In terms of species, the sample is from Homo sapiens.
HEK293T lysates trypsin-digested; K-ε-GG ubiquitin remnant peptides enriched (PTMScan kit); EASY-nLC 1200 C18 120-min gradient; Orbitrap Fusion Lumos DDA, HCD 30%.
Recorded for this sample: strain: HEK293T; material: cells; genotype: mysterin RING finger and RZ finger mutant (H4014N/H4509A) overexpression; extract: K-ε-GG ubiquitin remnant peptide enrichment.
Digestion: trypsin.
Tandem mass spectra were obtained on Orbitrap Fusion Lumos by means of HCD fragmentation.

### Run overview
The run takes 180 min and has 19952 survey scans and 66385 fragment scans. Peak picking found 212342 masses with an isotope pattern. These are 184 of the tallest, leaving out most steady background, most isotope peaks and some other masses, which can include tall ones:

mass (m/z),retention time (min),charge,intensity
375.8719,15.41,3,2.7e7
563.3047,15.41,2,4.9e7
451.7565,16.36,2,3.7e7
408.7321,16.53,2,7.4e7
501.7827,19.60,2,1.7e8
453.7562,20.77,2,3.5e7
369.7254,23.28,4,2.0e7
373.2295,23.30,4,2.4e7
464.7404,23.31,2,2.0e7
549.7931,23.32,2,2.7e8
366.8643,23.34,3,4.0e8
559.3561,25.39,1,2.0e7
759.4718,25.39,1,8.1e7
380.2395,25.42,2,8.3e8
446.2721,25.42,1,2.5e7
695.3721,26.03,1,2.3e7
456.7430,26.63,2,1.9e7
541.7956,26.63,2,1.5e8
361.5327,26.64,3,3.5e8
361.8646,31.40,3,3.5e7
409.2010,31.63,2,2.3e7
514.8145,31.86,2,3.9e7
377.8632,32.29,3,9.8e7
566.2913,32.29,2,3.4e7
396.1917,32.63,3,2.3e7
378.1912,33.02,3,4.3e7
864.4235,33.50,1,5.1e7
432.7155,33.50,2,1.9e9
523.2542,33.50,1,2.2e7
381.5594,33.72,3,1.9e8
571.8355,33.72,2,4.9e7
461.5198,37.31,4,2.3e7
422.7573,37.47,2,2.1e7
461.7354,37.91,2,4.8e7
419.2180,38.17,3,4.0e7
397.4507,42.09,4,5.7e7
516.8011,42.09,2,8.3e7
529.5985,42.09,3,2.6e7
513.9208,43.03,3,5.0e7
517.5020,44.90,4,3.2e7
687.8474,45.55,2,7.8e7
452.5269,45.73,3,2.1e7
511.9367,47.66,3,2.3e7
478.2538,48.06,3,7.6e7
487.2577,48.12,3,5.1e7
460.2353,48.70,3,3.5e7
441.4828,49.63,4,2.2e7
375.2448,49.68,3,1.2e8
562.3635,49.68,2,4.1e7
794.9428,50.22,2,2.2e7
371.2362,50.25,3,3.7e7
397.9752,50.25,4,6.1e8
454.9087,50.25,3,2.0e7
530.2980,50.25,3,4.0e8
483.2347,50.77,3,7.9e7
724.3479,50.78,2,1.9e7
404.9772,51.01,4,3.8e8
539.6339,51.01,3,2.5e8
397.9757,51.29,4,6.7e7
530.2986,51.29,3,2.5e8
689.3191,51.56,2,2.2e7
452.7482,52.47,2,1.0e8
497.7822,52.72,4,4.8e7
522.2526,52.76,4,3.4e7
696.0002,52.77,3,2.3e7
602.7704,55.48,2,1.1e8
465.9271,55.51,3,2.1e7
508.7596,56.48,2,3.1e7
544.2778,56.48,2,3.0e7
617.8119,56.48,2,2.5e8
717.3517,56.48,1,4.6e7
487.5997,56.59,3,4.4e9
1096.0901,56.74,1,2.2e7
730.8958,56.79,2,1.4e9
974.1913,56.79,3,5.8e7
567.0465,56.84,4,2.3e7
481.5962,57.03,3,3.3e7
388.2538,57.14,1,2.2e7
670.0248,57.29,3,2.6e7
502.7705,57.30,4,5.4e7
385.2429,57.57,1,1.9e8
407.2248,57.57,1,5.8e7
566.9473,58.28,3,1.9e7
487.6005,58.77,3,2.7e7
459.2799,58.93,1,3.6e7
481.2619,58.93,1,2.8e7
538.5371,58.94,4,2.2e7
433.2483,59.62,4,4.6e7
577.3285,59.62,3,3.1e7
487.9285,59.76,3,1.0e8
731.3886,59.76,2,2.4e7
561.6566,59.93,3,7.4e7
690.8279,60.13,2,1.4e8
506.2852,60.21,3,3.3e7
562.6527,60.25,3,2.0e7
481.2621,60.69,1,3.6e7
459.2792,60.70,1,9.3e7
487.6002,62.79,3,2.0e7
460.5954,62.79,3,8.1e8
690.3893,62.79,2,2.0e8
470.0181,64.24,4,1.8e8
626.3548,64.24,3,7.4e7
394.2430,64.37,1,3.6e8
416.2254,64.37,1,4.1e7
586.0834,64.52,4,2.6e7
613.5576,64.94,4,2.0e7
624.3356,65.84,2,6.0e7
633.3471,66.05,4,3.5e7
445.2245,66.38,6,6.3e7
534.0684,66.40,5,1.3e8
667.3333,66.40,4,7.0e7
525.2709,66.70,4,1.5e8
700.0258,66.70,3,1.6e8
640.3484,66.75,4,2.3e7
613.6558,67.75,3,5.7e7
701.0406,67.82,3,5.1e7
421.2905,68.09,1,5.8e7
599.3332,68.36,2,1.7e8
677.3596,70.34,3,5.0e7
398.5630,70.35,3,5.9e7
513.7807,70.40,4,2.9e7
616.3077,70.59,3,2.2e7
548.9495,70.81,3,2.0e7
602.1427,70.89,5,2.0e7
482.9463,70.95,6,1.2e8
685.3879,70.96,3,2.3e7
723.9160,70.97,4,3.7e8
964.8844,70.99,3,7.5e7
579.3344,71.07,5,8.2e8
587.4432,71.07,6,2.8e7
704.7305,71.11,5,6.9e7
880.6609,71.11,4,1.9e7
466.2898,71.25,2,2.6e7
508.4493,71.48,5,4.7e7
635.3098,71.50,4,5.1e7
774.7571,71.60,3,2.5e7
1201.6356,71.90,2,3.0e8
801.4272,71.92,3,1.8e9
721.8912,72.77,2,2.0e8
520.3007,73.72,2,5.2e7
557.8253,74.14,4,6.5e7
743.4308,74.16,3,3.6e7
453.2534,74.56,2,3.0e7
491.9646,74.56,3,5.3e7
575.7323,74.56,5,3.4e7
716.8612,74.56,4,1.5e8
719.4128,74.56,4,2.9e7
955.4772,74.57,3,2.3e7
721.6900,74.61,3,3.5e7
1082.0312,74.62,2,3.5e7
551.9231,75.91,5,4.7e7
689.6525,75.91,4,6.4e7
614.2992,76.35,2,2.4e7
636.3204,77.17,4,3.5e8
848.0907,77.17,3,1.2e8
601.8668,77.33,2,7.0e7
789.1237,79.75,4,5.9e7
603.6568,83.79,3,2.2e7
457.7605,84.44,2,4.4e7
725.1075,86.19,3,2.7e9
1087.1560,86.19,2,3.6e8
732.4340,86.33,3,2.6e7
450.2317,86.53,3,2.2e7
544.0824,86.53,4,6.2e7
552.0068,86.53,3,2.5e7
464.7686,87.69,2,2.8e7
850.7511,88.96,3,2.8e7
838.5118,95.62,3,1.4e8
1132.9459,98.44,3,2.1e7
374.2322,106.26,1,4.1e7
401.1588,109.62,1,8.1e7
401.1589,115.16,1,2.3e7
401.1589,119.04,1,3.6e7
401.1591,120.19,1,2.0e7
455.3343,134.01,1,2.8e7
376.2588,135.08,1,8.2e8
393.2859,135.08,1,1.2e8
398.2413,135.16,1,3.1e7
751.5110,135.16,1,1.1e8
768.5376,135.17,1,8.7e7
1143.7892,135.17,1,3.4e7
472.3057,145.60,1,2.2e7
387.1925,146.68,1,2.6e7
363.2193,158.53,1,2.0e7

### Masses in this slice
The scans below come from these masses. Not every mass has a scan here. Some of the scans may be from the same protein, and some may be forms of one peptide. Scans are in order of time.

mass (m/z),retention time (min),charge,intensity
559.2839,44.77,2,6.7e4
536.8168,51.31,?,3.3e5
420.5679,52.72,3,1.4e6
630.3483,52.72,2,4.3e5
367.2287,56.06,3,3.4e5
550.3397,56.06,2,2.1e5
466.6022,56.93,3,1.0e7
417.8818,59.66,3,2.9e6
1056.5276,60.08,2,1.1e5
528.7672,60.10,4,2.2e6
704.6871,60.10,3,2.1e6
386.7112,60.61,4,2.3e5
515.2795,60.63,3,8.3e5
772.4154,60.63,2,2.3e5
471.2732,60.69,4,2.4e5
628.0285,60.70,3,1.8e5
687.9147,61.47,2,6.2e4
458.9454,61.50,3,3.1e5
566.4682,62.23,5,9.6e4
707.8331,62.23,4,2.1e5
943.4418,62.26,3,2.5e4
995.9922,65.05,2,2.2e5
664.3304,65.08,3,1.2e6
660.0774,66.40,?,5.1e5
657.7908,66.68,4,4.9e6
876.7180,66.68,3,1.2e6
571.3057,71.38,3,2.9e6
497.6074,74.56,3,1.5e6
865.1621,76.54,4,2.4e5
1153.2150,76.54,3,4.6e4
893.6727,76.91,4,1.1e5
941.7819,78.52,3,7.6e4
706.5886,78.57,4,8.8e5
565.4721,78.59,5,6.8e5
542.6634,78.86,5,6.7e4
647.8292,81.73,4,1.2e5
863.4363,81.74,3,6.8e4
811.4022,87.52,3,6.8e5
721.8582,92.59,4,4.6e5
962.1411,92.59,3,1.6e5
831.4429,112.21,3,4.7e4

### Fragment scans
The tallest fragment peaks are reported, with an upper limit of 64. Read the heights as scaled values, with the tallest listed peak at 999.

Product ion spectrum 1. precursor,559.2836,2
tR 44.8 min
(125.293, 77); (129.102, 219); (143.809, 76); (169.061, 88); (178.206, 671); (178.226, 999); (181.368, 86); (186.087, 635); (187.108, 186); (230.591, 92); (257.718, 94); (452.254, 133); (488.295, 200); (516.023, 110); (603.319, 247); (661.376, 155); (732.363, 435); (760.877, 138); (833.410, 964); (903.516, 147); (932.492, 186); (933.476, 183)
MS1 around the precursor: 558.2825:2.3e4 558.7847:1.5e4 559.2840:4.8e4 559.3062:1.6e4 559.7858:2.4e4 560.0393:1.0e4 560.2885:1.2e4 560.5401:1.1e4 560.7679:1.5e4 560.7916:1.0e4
Peptide candidates: {"ANVTEDAK[+114.0429]R": "99%"}
Peak assignments: y3+ (488.295) | y4+ (603.319) | y5+ (732.363) | y6+ (833.410) | b2+ (186.087) | b2-NH3+ (169.061)

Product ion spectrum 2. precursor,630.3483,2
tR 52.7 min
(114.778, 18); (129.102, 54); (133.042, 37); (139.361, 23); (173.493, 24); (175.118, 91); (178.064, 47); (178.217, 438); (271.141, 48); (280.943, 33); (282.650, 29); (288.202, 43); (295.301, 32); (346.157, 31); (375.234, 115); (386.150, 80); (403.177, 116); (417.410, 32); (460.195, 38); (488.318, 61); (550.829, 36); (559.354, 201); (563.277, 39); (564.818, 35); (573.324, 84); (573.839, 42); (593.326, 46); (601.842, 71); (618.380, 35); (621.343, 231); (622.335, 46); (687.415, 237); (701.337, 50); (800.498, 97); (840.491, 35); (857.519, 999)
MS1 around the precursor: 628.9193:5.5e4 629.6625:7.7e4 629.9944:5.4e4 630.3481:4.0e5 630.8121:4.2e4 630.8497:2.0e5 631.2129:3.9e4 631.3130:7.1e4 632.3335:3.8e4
Peptide candidates: {"C[+57.0215]K[+114.0429]GLQALSLR": "99%"}
Peak assignments: y1+ (175.118) | y2+ (288.202) | y3+ (375.234) | y4+ (488.318) | y5+ (559.354) | y6+ (687.415) | y7+ (800.498) | y8+ (857.519) | b2+ (403.177) | b3+ (460.195) | b5+ (701.337) | y8-NH3+ (840.491) | b2-NH3+ (386.150) | a1+ (133.042) | precursor-H2O++ (621.343)

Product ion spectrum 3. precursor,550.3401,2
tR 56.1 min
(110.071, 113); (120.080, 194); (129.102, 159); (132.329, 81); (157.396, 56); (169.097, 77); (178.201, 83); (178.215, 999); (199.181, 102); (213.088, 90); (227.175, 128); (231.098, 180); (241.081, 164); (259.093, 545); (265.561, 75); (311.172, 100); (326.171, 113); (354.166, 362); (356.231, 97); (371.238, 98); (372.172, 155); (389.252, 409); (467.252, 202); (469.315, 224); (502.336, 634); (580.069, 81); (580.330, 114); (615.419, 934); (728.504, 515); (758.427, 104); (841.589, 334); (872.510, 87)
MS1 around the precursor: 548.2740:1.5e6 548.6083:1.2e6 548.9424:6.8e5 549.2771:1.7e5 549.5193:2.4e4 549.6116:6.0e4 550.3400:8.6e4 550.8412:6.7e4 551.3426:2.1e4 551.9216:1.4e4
Peptide candidates: {"EELLLLK[+114.0429]K": "95%", "EELLLLKK[+114.0429]": "5%"}
Positional isomers that this scan does not fully resolve.
Peak assignments for the first candidate: y2+ (389.252) | y3+ (502.336) | y4+ (615.419) | y5+ (728.504) | y6+ (841.589) | b2+ (259.093) | y1-H2O+ (129.102) | y2-H2O+ (371.238) | b2-H2O+ (241.081) | b3-H2O+ (354.166) | b4-H2O+ (467.252) | b5-H2O+ (580.330) | a2+ (231.098) | internal LL-CO (199.181) | internal LL (227.175) | internal LK[+114.0429] (356.231) | internal LLK[+114.0429] (469.315)

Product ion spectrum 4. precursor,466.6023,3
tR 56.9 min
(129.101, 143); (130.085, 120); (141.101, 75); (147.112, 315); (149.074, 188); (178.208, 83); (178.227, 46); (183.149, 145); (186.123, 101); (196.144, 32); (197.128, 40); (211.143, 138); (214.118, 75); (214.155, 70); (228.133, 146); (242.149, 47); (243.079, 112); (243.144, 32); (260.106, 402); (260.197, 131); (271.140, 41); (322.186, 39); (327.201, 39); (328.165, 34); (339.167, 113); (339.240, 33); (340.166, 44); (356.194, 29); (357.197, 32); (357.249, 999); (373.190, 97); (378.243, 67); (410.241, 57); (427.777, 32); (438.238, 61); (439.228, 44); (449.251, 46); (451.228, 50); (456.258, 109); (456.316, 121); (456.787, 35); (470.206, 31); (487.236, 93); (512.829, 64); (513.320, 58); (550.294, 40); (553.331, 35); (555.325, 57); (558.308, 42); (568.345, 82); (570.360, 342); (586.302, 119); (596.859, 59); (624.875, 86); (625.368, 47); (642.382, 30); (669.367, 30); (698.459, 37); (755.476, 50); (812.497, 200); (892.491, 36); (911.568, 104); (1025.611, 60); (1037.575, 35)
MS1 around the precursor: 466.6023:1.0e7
Peptide candidates: {"MQLNVK[+114.0429]NVPLK": "99%"}
Peak assignments: y1+ (147.112) | y2+ (260.197) | y3+ (357.249) | y4+ (456.316) | y5+ (570.360) | y6+ (812.497) | y7+ (911.568) | y8+ (1025.611) | b2+ (260.106) | b3+ (373.190) | b4+ (487.236) | b5+ (586.302) | y1-H2O+ (129.101) | y1-NH3+ (130.085) | y3-H2O+ (339.240) | y5-NH3+ (553.331) | y10-NH3++ (625.368) | b2-NH3+ (243.079) | b4-NH3+ (470.206) | a5+ (558.308) | internal PL-CO (183.149) | internal NV-CO (186.123) | internal VP (197.128) | internal PL (211.143) | internal NV (214.118) | internal QL-CO (214.155) | internal LN (228.133) | internal QL (242.149) | internal LNV (327.201) | internal QLN (356.194) | internal NVK[+114.0429] (456.258) | internal VK[+114.0429]NV (555.325)

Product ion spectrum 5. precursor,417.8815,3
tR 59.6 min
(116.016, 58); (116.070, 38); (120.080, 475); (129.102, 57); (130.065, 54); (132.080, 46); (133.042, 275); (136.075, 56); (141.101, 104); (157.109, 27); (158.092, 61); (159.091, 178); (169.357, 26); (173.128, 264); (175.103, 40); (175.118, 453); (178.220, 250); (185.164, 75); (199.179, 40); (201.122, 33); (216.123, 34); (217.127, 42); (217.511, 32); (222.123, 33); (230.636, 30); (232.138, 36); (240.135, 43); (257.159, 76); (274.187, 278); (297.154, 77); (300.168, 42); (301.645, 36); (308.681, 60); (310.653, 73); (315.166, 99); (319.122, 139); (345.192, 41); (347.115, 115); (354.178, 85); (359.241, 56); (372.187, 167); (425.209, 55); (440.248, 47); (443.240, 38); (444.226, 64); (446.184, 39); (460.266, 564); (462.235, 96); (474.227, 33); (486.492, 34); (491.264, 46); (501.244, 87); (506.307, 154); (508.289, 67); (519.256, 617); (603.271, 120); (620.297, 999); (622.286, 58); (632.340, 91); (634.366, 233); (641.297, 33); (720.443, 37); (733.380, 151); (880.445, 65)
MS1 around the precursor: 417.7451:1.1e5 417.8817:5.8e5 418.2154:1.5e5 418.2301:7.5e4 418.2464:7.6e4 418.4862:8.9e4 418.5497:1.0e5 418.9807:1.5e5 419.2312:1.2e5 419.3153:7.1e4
Peptide candidates: {"K[+114.0429]EFIC[+57.0215]WVR": "99%"}
Peak assignments: y1+ (175.118) | y2+ (274.187) | y3+ (460.266) | y3++ (230.636) | y4+ (620.297) | y4++ (310.653) | y5+ (733.380) | y6+ (880.445) | b2+ (372.187) | b3+ (519.256) | b4+ (632.340) | y1-H2O+ (157.109) | y1-NH3+ (158.092) | y2-NH3+ (257.159) | y3-NH3+ (443.240) | y3-NH3++ (222.123) | y4-NH3+ (603.271) | b2-H2O+ (354.178) | b3-H2O+ (501.244) | a3+ (491.264) | internal C[+57.0215]W-CO (319.122) | internal C[+57.0215]W (347.115) | internal C[+57.0215]WV (446.184) | imm F (120.080) | imm C(cam) (133.042) | imm W (159.091)

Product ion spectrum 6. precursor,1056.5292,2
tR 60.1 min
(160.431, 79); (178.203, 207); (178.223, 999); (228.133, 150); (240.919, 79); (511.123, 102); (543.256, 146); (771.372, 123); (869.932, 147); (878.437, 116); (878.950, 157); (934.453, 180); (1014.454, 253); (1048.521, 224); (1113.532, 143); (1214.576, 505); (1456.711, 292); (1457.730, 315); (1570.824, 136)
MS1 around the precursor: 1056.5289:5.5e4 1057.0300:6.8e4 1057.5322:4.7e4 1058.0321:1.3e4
Peptide candidates: {"NLEWLK[+114.0429]TVNESHGSVER": "99%"}
Peak assignments: y7+ (771.372) | y9+ (1014.454) | y10+ (1113.532) | y11+ (1214.576) | y12+ (1456.711) | y14++ (878.437) | b2+ (228.133) | b4+ (543.256) | y14-NH3++ (869.932) | y15-NH3++ (934.453)

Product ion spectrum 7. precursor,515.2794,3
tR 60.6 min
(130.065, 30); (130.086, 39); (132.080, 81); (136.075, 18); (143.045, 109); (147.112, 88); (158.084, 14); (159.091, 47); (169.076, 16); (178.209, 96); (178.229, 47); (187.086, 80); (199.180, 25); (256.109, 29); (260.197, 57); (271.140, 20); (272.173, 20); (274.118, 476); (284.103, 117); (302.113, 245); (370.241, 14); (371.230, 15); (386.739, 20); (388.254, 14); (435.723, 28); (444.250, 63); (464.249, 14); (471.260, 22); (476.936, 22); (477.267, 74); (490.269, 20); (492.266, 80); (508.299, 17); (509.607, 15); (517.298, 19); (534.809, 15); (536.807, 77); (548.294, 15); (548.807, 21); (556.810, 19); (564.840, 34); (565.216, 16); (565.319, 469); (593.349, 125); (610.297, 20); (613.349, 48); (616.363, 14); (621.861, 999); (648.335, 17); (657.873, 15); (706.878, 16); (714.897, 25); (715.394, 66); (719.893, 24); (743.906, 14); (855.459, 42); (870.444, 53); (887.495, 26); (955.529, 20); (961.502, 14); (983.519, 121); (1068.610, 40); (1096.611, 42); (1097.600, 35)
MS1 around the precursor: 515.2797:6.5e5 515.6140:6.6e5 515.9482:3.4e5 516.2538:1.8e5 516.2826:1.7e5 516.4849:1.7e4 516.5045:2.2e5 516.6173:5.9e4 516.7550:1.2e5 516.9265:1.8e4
Peptide candidates: {"DWIK[+114.0429]DRVEQIK": "99%"}
Peak assignments: y1+ (147.112) | y2+ (260.197) | y3+ (388.254) | y4+ (517.298) | y5+ (616.363) | y6++ (386.739) | y7+ (887.495) | y7++ (444.250) | y8++ (565.319) | y9++ (621.861) | y10++ (714.897) | y10+++ (476.936) | b2+ (302.113) | y1-NH3+ (130.086) | y3-H2O+ (370.241) | y3-NH3+ (371.230) | y8-NH3++ (556.810) | y9-NH3++ (613.349) | b2-H2O+ (284.103) | a2+ (274.118) | precursor-NH3+++ (509.607) | imm W (159.091)

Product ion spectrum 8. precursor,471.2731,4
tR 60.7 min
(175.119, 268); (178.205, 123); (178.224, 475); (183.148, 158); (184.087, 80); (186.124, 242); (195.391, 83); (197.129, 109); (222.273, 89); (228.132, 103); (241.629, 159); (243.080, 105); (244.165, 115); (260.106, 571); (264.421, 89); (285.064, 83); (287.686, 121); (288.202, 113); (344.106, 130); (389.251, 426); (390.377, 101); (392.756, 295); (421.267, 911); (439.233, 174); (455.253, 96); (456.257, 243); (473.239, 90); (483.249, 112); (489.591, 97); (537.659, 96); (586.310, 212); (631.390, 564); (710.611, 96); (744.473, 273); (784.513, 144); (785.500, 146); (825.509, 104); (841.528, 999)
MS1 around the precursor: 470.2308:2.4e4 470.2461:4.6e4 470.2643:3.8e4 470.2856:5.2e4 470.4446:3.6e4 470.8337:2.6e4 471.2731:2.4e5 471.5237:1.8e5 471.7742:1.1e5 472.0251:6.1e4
Relative to scan 4, the neutral mass is about 484.28 Da heavier. Recurring here: scan 4's b2+. Moved by the same mass: scan 4's y1+ to 631.390 (y4+ here), y2+ to 744.473 (y5+ here), y3+ to 841.528 (y6+ here).
Peptide candidates: {"MQLNVK[+114.0429]NVPLK[+114.0429]TIR": "85%", "none of these": "15%"}
Peak assignments: y1+ (175.119) | y2+ (288.202) | y3+ (389.251) | y4+ (631.390) | y5+ (744.473) | y6+ (841.528) | y6++ (421.267) | b2+ (260.106) | y3-H2O++ (186.124) | b2-NH3+ (243.080) | internal VP (197.129) | internal LN (228.132) | internal NVK[+114.0429] (456.257)

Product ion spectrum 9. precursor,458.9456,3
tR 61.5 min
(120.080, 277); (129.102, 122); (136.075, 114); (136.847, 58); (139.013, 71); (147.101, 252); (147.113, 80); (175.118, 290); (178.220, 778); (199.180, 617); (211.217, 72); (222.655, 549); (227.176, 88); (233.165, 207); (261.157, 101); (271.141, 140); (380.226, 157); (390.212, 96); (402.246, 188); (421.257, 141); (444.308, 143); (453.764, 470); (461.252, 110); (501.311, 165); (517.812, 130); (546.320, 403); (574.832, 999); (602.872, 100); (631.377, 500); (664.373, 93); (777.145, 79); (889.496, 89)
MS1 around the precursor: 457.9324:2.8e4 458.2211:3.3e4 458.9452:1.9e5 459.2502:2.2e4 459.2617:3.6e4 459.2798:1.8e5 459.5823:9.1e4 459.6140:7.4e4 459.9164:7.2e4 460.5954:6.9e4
Peptide candidates: {"LIK[+114.0429]FLSDLRR": "99%"}
Peak assignments: y1+ (175.118) | y3+ (444.308) | y3++ (222.655) | y6++ (380.226) | y7++ (453.764) | y8++ (574.832) | y9++ (631.377) | b2+ (227.176) | y7-NH3+ (889.496) | a2+ (199.180) | internal K[+114.0429]F (390.212) | imm F (120.080)

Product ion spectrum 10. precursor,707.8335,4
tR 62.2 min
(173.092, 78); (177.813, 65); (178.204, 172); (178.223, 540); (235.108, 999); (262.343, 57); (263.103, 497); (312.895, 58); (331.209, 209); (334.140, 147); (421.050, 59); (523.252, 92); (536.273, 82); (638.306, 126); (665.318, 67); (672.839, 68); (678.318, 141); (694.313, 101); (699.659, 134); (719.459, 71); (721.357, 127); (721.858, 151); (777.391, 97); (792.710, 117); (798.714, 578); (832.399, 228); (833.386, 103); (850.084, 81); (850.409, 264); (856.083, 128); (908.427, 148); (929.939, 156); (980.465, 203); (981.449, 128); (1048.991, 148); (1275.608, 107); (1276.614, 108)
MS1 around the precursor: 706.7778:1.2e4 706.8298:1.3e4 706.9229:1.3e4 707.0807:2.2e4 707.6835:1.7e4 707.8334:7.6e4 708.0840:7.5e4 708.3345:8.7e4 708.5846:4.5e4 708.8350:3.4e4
Peptide candidates: {"DFATPSLHTSDQSPGK[+114.0429]HMVTMDGVR": "99%"}
Peak assignments: y3+ (331.209) | y6+ (678.318) | y7+ (777.391) | y8+ (908.427) | y9++ (523.252) | y11++ (672.839) | y12++ (721.357) | y16++ (929.939) | y17++ (980.465) | y18++ (1048.991) | y18+++ (699.659) | y21+++ (798.714) | y22+++ (832.399) | y23+++ (856.083) | b2+ (263.103) | b3+ (334.140) | b13++ (694.313) | b22+++ (833.386) | a2+ (235.108) | internal AT (173.092) | internal PGK[+114.0429]HM (665.318) | y12++ isotope (721.858)

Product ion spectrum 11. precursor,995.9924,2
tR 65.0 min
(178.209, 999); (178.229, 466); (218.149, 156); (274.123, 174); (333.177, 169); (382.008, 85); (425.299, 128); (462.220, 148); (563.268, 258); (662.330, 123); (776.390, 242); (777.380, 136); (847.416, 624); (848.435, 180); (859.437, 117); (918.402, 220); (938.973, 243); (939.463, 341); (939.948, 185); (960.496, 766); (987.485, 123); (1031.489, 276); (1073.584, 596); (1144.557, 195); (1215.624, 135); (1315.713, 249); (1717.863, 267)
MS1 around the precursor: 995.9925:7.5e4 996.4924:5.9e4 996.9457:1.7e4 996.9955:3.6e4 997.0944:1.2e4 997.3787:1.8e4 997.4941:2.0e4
Peptide candidates: {"LC[+57.0215]GTDEK[+114.0429]ILANVTEDAK": "99%"}
Peak assignments: y2+ (218.149) | y3+ (333.177) | y4+ (462.220) | y5+ (563.268) | y6+ (662.330) | y7+ (776.390) | y8+ (847.416) | y9+ (960.496) | y10+ (1073.584) | y11+ (1315.713) | y15+ (1717.863) | y15++ (859.437) | y16++ (939.463) | b2+ (274.123) | b7+ (918.402) | b8+ (1031.489) | b9+ (1144.557) | b10+ (1215.624) | precursor-NH3++ (987.485)

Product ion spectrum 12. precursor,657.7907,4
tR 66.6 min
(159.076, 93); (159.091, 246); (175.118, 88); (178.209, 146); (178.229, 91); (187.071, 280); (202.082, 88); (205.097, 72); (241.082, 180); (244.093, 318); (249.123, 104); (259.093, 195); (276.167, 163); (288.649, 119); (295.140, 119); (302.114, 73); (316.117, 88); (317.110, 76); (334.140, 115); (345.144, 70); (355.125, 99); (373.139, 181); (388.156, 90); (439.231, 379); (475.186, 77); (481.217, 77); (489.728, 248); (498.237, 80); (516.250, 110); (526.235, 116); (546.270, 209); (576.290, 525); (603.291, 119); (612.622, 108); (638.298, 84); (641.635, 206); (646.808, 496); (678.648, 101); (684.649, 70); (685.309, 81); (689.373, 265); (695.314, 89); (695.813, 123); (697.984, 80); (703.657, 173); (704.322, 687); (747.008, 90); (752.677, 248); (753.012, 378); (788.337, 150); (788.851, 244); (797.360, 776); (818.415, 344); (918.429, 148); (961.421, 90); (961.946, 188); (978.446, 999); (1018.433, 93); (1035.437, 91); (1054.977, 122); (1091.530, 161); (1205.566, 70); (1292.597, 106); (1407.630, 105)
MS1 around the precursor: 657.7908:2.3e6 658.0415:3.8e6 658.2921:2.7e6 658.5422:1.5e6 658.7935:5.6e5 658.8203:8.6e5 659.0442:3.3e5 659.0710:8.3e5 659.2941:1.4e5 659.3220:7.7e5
Peptide candidates: {"GGEEFGESK[+114.0429]WDSNIC[+57.0215]ELHYTR": "99%"}
Peak assignments: y1+ (175.118) | y2+ (276.167) | y3+ (439.231) | y4+ (576.290) | y4++ (288.649) | y5+ (689.373) | y6+ (818.415) | y7+ (978.446) | y7++ (489.728) | y8+ (1091.530) | y8++ (546.270) | y9+ (1205.566) | y9++ (603.291) | y10+ (1292.597) | y10++ (646.808) | y11+ (1407.630) | y11++ (704.322) | y12++ (797.360) | y13++ (918.429) | y13+++ (612.622) | y14++ (961.946) | y14+++ (641.635) | y15+++ (684.649) | y16++ (1054.977) | y16+++ (703.657) | y17+++ (752.677) | b3+ (244.093) | b4+ (373.139) | b9+ (1035.437) | y7-NH3+ (961.421) | y7-NH3++ (481.217) | y10-NH3++ (638.298) | y11-H2O++ (695.314) | y11-NH3++ (695.813) | y12-NH3++ (788.851) | b4-H2O+ (355.125) | a4+ (345.144) | internal GE-CO (159.076) | internal GE (187.071) | internal SN (202.082) | internal FG (205.097) | internal EE-H2O (241.082) | internal EE (259.093) | internal WD (302.114) | internal GEE (316.117) | internal DSN (317.110) | internal EFG (334.140) | internal IC[+57.0215]EL (516.250) | imm W (159.091) | y17+++ isotope (753.012)

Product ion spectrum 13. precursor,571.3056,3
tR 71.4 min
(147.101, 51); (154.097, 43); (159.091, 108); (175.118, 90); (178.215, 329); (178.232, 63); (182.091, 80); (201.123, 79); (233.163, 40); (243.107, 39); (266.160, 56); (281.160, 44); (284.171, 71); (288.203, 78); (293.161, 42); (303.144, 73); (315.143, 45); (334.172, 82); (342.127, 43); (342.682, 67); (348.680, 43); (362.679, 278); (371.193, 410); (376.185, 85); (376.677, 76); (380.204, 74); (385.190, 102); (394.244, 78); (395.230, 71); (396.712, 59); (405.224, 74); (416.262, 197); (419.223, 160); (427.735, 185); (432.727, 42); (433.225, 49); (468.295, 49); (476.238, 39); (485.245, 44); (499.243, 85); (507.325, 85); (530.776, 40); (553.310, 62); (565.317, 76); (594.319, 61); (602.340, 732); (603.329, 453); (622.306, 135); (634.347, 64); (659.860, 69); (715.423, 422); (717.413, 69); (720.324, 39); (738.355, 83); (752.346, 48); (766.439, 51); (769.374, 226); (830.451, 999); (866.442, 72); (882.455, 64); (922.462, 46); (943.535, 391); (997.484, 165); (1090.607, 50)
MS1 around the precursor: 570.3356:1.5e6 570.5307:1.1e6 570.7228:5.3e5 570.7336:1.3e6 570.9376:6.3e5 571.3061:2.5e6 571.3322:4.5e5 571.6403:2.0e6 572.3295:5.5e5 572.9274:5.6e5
Peptide candidates: {"HK[+114.0429]NQFLDIWQLR": "99%"}
Peak assignments: y1+ (175.118) | y2+ (288.203) | y3+ (416.262) | y4+ (602.340) | y5+ (715.423) | y6+ (830.451) | y7+ (943.535) | y8+ (1090.607) | b2+ (380.204) | b4+ (622.306) | b5+ (769.374) | b5++ (385.190) | b6+ (882.455) | b7+ (997.484) | b7++ (499.243) | y4-NH3++ (293.161) | b2-NH3++ (182.091) | b3-H2O+ (476.238) | b4-NH3++ (303.144) | b5-NH3+ (752.346) | b5-H2O++ (376.185) | b5-NH3++ (376.677) | b6-H2O++ (432.727) | internal NQ (243.107) | internal WQ (315.143) | internal K[+114.0429]NQ (485.245) | imm W (159.091)

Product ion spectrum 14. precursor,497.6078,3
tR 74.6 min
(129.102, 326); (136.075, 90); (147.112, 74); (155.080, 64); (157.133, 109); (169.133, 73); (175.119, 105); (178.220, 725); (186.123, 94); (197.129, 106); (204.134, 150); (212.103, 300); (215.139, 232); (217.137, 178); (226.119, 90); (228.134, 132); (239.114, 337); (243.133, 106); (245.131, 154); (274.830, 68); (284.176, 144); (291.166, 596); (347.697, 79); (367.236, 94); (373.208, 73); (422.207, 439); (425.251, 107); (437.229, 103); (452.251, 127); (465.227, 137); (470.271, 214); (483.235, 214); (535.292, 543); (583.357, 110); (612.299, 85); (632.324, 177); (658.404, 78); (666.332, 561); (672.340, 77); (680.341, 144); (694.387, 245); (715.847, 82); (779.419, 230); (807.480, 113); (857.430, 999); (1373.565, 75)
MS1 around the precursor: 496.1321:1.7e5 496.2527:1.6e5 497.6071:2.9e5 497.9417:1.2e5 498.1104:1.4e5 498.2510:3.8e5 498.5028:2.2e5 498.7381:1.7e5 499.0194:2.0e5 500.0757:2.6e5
Peptide candidates: {"ELLNK[+114.0429]LMLMSGK": "99%"}
Peak assignments: y1+ (147.112) | y2+ (204.134) | y3+ (291.166) | y4+ (422.207) | y5+ (535.292) | y6+ (666.332) | y7+ (779.419) | b2+ (243.133) | y1-H2O+ (129.102) | y2-H2O+ (186.123) | b4-H2O+ (452.251) | b5-H2O+ (694.387) | b5-H2O++ (347.697) | b6-H2O+ (807.480) | a2+ (215.139) | internal LNK[+114.0429] (470.271) | internal LLNK[+114.0429] (583.357)

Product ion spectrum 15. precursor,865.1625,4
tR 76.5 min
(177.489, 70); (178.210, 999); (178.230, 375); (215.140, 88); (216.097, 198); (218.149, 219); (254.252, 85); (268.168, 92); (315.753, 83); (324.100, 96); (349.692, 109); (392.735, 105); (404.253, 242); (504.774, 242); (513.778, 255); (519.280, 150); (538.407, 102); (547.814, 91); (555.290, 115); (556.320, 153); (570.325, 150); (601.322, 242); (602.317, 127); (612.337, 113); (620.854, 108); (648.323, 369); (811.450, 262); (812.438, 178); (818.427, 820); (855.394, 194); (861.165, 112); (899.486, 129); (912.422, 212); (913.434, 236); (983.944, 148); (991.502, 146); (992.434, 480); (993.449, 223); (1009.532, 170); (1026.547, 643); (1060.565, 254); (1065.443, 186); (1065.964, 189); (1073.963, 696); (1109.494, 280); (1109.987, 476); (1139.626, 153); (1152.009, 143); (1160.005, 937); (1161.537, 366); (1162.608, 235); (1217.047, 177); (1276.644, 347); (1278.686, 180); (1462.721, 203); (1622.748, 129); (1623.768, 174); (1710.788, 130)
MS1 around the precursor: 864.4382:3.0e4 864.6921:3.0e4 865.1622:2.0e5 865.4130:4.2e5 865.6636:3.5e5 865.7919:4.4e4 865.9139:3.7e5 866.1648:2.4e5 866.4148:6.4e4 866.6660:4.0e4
Peptide candidates: {"LTKEEPLSQITAYC[+57.0215]NSC[+57.0215]WDTK[+114.0429]GLEDSVAK": "99%"}
Peak assignments: y2+ (218.149) | y4+ (404.253) | y5+ (519.280) | y6+ (648.323) | y8+ (818.427) | y9+ (1060.565) | y11+ (1276.644) | y12+ (1462.721) | y13+ (1622.748) | y14++ (855.394) | y15++ (912.422) | y16++ (992.434) | y17++ (1073.963) | y18++ (1109.494) | y19++ (1160.005) | b2+ (215.140) | b5+ (601.322) | b6++ (349.692) | b7+ (811.450) | b9+ (1026.547) | b9++ (513.778) | b10+ (1139.626) | b10++ (570.325) | y17-NH3++ (1065.443) | b9-NH3+ (1009.532) | b9-H2O++ (504.774) | b11-NH3++ (612.337) | internal SQ (216.097) | internal YC[+57.0215] (324.100) | y18++ isotope (1109.987)

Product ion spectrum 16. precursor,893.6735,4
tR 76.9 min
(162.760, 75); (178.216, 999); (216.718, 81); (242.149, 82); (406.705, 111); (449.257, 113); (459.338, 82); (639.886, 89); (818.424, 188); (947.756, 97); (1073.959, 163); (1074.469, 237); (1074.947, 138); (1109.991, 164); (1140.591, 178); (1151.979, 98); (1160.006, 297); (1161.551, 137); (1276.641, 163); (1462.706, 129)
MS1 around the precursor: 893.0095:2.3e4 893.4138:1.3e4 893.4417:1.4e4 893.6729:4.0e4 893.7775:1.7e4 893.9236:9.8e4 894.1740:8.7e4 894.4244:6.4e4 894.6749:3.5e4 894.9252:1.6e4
Peptide candidates: {"LTK[+114.0429]EEPLSQITAYC[+57.0215]NSC[+57.0215]WDTK[+114.0429]GLEDSVAK": "35%", "none of these": "65%"}
Peak assignments: y8+ (818.424) | y11+ (1276.641) | y12+ (1462.706) | y17++ (1073.959) | y19++ (1160.006) | b6++ (406.705) | b9+ (1140.591) | y17++ isotope (1074.469)

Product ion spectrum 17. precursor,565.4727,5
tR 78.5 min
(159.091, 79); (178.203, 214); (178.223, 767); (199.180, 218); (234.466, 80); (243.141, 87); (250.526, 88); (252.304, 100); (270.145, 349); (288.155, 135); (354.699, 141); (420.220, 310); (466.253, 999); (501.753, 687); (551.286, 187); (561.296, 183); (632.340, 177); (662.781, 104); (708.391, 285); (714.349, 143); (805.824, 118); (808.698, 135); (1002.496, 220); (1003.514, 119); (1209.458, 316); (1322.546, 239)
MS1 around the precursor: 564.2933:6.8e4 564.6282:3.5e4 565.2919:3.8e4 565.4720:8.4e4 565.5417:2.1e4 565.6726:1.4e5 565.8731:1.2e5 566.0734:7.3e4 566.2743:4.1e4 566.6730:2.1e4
Peptide candidates: {"SSLLGSGDWHQYYDIVYMK[+114.0429]PHGR": "90%"}
Peak assignments: y4+ (466.253) | y5+ (708.391) | y5++ (354.699) | y6++ (420.220) | y7+ (1002.496) | y7++ (501.753) | y8++ (551.286) | b3+ (288.155) | b3-H2O+ (270.145) | imm W (159.091)

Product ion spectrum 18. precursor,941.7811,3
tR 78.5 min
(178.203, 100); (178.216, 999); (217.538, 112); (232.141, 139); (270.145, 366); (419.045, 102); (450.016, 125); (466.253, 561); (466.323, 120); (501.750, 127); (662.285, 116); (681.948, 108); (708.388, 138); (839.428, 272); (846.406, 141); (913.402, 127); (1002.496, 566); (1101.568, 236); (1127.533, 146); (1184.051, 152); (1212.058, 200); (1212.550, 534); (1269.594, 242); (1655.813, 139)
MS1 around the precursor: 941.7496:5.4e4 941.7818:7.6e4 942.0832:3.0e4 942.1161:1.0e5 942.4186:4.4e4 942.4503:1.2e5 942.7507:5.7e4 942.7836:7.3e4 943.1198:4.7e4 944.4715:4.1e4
The same neutral mass as scan 17, at another charge and at about the same time. The peaks in common include scan 17's y4+, y5+, y7+ and y7++.
Peptide candidates: {"SSLLGSGDWHQYYDIVYMK[+114.0429]PHGR": "90%"}
Peak assignments: y2+ (232.141) | y4+ (466.253) | y5+ (708.388) | y6+ (839.428) | y7+ (1002.496) | y7++ (501.750) | y8+ (1101.568) | y12+ (1655.813) | y19++ (1212.058) | b3-H2O+ (270.145) | y19++ isotope (1212.550)

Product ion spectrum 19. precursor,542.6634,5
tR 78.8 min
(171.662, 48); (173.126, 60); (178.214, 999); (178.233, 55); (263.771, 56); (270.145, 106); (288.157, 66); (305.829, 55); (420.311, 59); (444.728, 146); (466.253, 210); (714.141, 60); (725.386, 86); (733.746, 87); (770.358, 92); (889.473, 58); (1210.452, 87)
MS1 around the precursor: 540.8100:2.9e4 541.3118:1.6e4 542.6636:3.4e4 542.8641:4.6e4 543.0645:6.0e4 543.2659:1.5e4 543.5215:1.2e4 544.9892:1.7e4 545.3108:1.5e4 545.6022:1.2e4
Against scan 18, the neutral mass is about 114.04 Da lighter. Recurring here: that scan's y4+. Moved by the same mass, divided by the ion's charge: scan 18's y6+ to 725.386, y7++ to 444.728.
Peptide candidates: {"SSLLGSGDWHQYYDIVYMKPHGR": "60%", "none of these": "40%"}
Peak assignments: y4+ (466.253) | y6+ (725.386) | y7++ (444.728) | y19+++ (770.358) | b3+ (288.157) | b3-H2O+ (270.145)

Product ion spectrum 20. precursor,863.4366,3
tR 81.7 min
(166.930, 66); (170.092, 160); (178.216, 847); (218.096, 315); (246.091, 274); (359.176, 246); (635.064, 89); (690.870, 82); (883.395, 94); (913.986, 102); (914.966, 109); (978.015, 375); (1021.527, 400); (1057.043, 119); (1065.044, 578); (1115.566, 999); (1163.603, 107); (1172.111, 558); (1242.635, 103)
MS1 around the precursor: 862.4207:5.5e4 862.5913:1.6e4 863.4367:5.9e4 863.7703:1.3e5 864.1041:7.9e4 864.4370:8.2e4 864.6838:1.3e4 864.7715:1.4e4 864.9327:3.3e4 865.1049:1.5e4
Peptide candidates: {"NMLTSSGASFTYVK[+114.0429]EIEVWRR": "90%"}
Peak assignments: y13++ (913.986) | y15++ (978.015) | y16++ (1021.527) | y17++ (1065.044) | y18++ (1115.566) | y19++ (1172.111) | b2+ (246.091) | b3+ (359.176) | y19-NH3++ (1163.603) | a2+ (218.096)

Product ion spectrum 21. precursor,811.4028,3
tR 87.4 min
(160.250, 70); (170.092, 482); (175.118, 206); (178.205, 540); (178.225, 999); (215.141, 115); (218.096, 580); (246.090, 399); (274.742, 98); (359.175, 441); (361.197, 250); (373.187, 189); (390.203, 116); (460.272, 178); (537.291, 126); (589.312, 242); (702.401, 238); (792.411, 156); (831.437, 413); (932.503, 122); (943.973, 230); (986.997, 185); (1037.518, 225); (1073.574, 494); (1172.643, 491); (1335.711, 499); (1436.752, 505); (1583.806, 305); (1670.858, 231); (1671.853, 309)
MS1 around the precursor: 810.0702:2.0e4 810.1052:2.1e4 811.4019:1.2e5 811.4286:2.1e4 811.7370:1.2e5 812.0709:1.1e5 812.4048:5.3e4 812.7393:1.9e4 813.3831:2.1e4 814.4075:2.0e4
Relative to scan 20, this peptide measures about 156.10 Da lighter. Recurring here: that scan's b2+ and b3+. Moved by the same mass, divided by the ion's charge: that scan's y17++ to 986.997 (y16++ here), y18++ to 1037.518 (y17++ here).
Peptide candidates: {"NMLTSSGASFTYVK[+114.0429]EIEVWR": "99%"}
Peak assignments: y1+ (175.118) | y2+ (361.197) | y3+ (460.272) | y4+ (589.312) | y5+ (702.401) | y6+ (831.437) | y7+ (1073.574) | y7++ (537.291) | y8+ (1172.643) | y9+ (1335.711) | y10+ (1436.752) | y11+ (1583.806) | y11++ (792.411) | y12+ (1670.858) | y16++ (986.997) | y17++ (1037.518) | b2+ (246.090) | b3+ (359.175) | a2+ (218.096) | internal LT (215.141) | y12+ isotope (1671.853)

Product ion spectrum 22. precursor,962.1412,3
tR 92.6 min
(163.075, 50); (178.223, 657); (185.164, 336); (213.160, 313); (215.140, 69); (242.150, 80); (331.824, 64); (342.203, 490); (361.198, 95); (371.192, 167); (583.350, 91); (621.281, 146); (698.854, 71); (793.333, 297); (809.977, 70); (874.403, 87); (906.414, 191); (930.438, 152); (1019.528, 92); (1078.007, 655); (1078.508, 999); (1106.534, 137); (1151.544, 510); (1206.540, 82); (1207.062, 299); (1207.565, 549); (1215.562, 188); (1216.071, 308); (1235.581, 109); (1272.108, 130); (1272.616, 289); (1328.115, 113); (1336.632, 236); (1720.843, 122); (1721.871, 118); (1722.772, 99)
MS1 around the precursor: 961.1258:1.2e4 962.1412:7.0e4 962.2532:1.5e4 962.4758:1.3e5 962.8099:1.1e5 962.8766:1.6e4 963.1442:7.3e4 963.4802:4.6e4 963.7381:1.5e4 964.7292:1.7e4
Peptide candidates: {"LVEIQFPAEHGWK[+114.0429]ESLLGDMEWR": "99%"}
Peak assignments: y2+ (361.198) | y4+ (621.281) | y6+ (793.333) | y7+ (906.414) | y9+ (1106.534) | y10+ (1235.581) | y17++ (1078.007) | y18++ (1151.544) | y19++ (1215.562) | y20++ (1272.108) | y21++ (1336.632) | b2+ (213.160) | b3+ (342.203) | b5+ (583.350) | y19-NH3++ (1207.062) | y21-NH3++ (1328.115) | a2+ (185.164) | internal IQ (242.150) | internal EIQ (371.192) | y17++ isotope (1078.508) | y19-NH3++ isotope (1207.565) | y19++ isotope (1216.071) | y20++ isotope (1272.616)

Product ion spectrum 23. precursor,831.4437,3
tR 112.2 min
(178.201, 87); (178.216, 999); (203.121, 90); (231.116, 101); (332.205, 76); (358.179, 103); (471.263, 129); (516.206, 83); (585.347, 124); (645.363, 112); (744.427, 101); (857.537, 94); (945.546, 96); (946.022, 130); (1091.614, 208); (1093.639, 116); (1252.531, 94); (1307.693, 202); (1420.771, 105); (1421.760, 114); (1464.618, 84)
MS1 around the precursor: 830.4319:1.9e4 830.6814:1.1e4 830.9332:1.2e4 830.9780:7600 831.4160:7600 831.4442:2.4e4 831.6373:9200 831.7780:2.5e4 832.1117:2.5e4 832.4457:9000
Peptide candidates: {"VMEELPLM[+15.9949]LLSEFSLVDK[+114.0429]LR": "90%"}
Peak assignments: y4+ (645.363) | y5+ (744.427) | y6+ (857.537) | y8+ (1091.614) | y10+ (1307.693) | y11+ (1420.771) | y15++ (946.022) | b2+ (231.116) | a2+ (203.121) | internal PLM[+15.9949] (358.179) | internal LPLM[+15.9949] (471.263)

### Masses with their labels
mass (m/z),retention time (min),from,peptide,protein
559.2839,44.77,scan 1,ANVTEDAK[+114.0429]R,RNF213
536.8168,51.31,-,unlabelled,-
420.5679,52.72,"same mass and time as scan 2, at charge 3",C[+57.0215]K[+114.0429]GLQALSLR,RNF213
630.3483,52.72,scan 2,C[+57.0215]K[+114.0429]GLQALSLR,RNF213
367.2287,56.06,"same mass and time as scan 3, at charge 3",EELLLLK[+114.0429]K (site uncertain),RNF213
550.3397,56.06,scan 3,EELLLLK[+114.0429]K (site uncertain),RNF213
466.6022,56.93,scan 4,MQLNVK[+114.0429]NVPLK,RNF213
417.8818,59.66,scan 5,K[+114.0429]EFIC[+57.0215]WVR,RNF213
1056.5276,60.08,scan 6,NLEWLK[+114.0429]TVNESHGSVER,RNF213
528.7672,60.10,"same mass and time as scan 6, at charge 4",NLEWLK[+114.0429]TVNESHGSVER,RNF213
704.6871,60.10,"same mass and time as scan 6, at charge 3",NLEWLK[+114.0429]TVNESHGSVER,RNF213
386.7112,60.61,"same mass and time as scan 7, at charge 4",DWIK[+114.0429]DRVEQIK,RNF213
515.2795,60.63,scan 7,DWIK[+114.0429]DRVEQIK,RNF213
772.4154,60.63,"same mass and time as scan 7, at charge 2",DWIK[+114.0429]DRVEQIK,RNF213
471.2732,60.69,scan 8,MQLNVK[+114.0429]NVPLK[+114.0429]TIR,RNF213
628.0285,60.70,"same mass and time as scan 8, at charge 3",MQLNVK[+114.0429]NVPLK[+114.0429]TIR,RNF213
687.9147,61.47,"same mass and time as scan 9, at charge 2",LIK[+114.0429]FLSDLRR,RNF213
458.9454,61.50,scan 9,LIK[+114.0429]FLSDLRR,RNF213
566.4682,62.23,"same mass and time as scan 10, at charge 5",DFATPSLHTSDQSPGK[+114.0429]HMVTMDGVR,RNF213
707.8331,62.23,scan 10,DFATPSLHTSDQSPGK[+114.0429]HMVTMDGVR,RNF213
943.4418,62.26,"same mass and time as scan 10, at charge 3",DFATPSLHTSDQSPGK[+114.0429]HMVTMDGVR,RNF213
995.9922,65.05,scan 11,LC[+57.0215]GTDEK[+114.0429]ILANVTEDAK,RNF213
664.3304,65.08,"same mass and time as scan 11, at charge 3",LC[+57.0215]GTDEK[+114.0429]ILANVTEDAK,RNF213
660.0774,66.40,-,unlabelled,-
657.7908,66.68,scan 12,GGEEFGESK[+114.0429]WDSNIC[+57.0215]ELHYTR,RNF213
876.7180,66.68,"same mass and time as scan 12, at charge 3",GGEEFGESK[+114.0429]WDSNIC[+57.0215]ELHYTR,RNF213
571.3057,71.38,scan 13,HK[+114.0429]NQFLDIWQLR,RNF213
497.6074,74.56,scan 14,ELLNK[+114.0429]LMLMSGK,RNF213
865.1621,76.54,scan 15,LTKEEPLSQITAYC[+57.0215]NSC[+57.0215]WDTK[+114.0429]GLEDSVAK,RNF213
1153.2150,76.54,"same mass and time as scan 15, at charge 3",LTKEEPLSQITAYC[+57.0215]NSC[+57.0215]WDTK[+114.0429]GLEDSVAK,RNF213
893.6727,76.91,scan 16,LTK[+114.0429]EEPLSQITAYC[+57.0215]NSC[+57.0215]WDTK[+114.0429]GLEDSVAK (only a guess),"RNF213, if the peptide is right"
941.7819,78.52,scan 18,SSLLGSGDWHQYYDIVYMK[+114.0429]PHGR,RNF213
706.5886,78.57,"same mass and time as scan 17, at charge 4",SSLLGSGDWHQYYDIVYMK[+114.0429]PHGR,RNF213
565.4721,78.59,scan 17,SSLLGSGDWHQYYDIVYMK[+114.0429]PHGR,RNF213
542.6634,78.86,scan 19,SSLLGSGDWHQYYDIVYMKPHGR (uncertain),"RNF213, if the peptide is right"
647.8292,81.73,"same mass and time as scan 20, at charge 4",NMLTSSGASFTYVK[+114.0429]EIEVWRR,RNF213
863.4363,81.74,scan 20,NMLTSSGASFTYVK[+114.0429]EIEVWRR,RNF213
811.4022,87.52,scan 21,NMLTSSGASFTYVK[+114.0429]EIEVWR,RNF213
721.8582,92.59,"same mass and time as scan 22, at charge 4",LVEIQFPAEHGWK[+114.0429]ESLLGDMEWR,RNF213
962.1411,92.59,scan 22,LVEIQFPAEHGWK[+114.0429]ESLLGDMEWR,RNF213
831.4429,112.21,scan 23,VMEELPLM[+15.9949]LLSEFSLVDK[+114.0429]LR,RNF213

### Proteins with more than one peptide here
- Scans 1, 2, 3, 4, 5, 6, 7, 8, 9, 10, 11, 12, 13, 14, 15, 17, 18, 20, 21, 22 and 23: 20 peptides of E3 ubiquitin-protein ligase RNF213 (RNF213, Q63HN8). These scans cover residues 404-424, 484-506, 921-993, 1063-1080, 1112-1123, 1145-1152, 1334-1344, 1415-1432, 1515-1531, 1587-1598, 1760-1779, 2011-2024, 2261-2285 and 2429-2438 of its 5207 residues. Scans 16 and 19 may belong here too.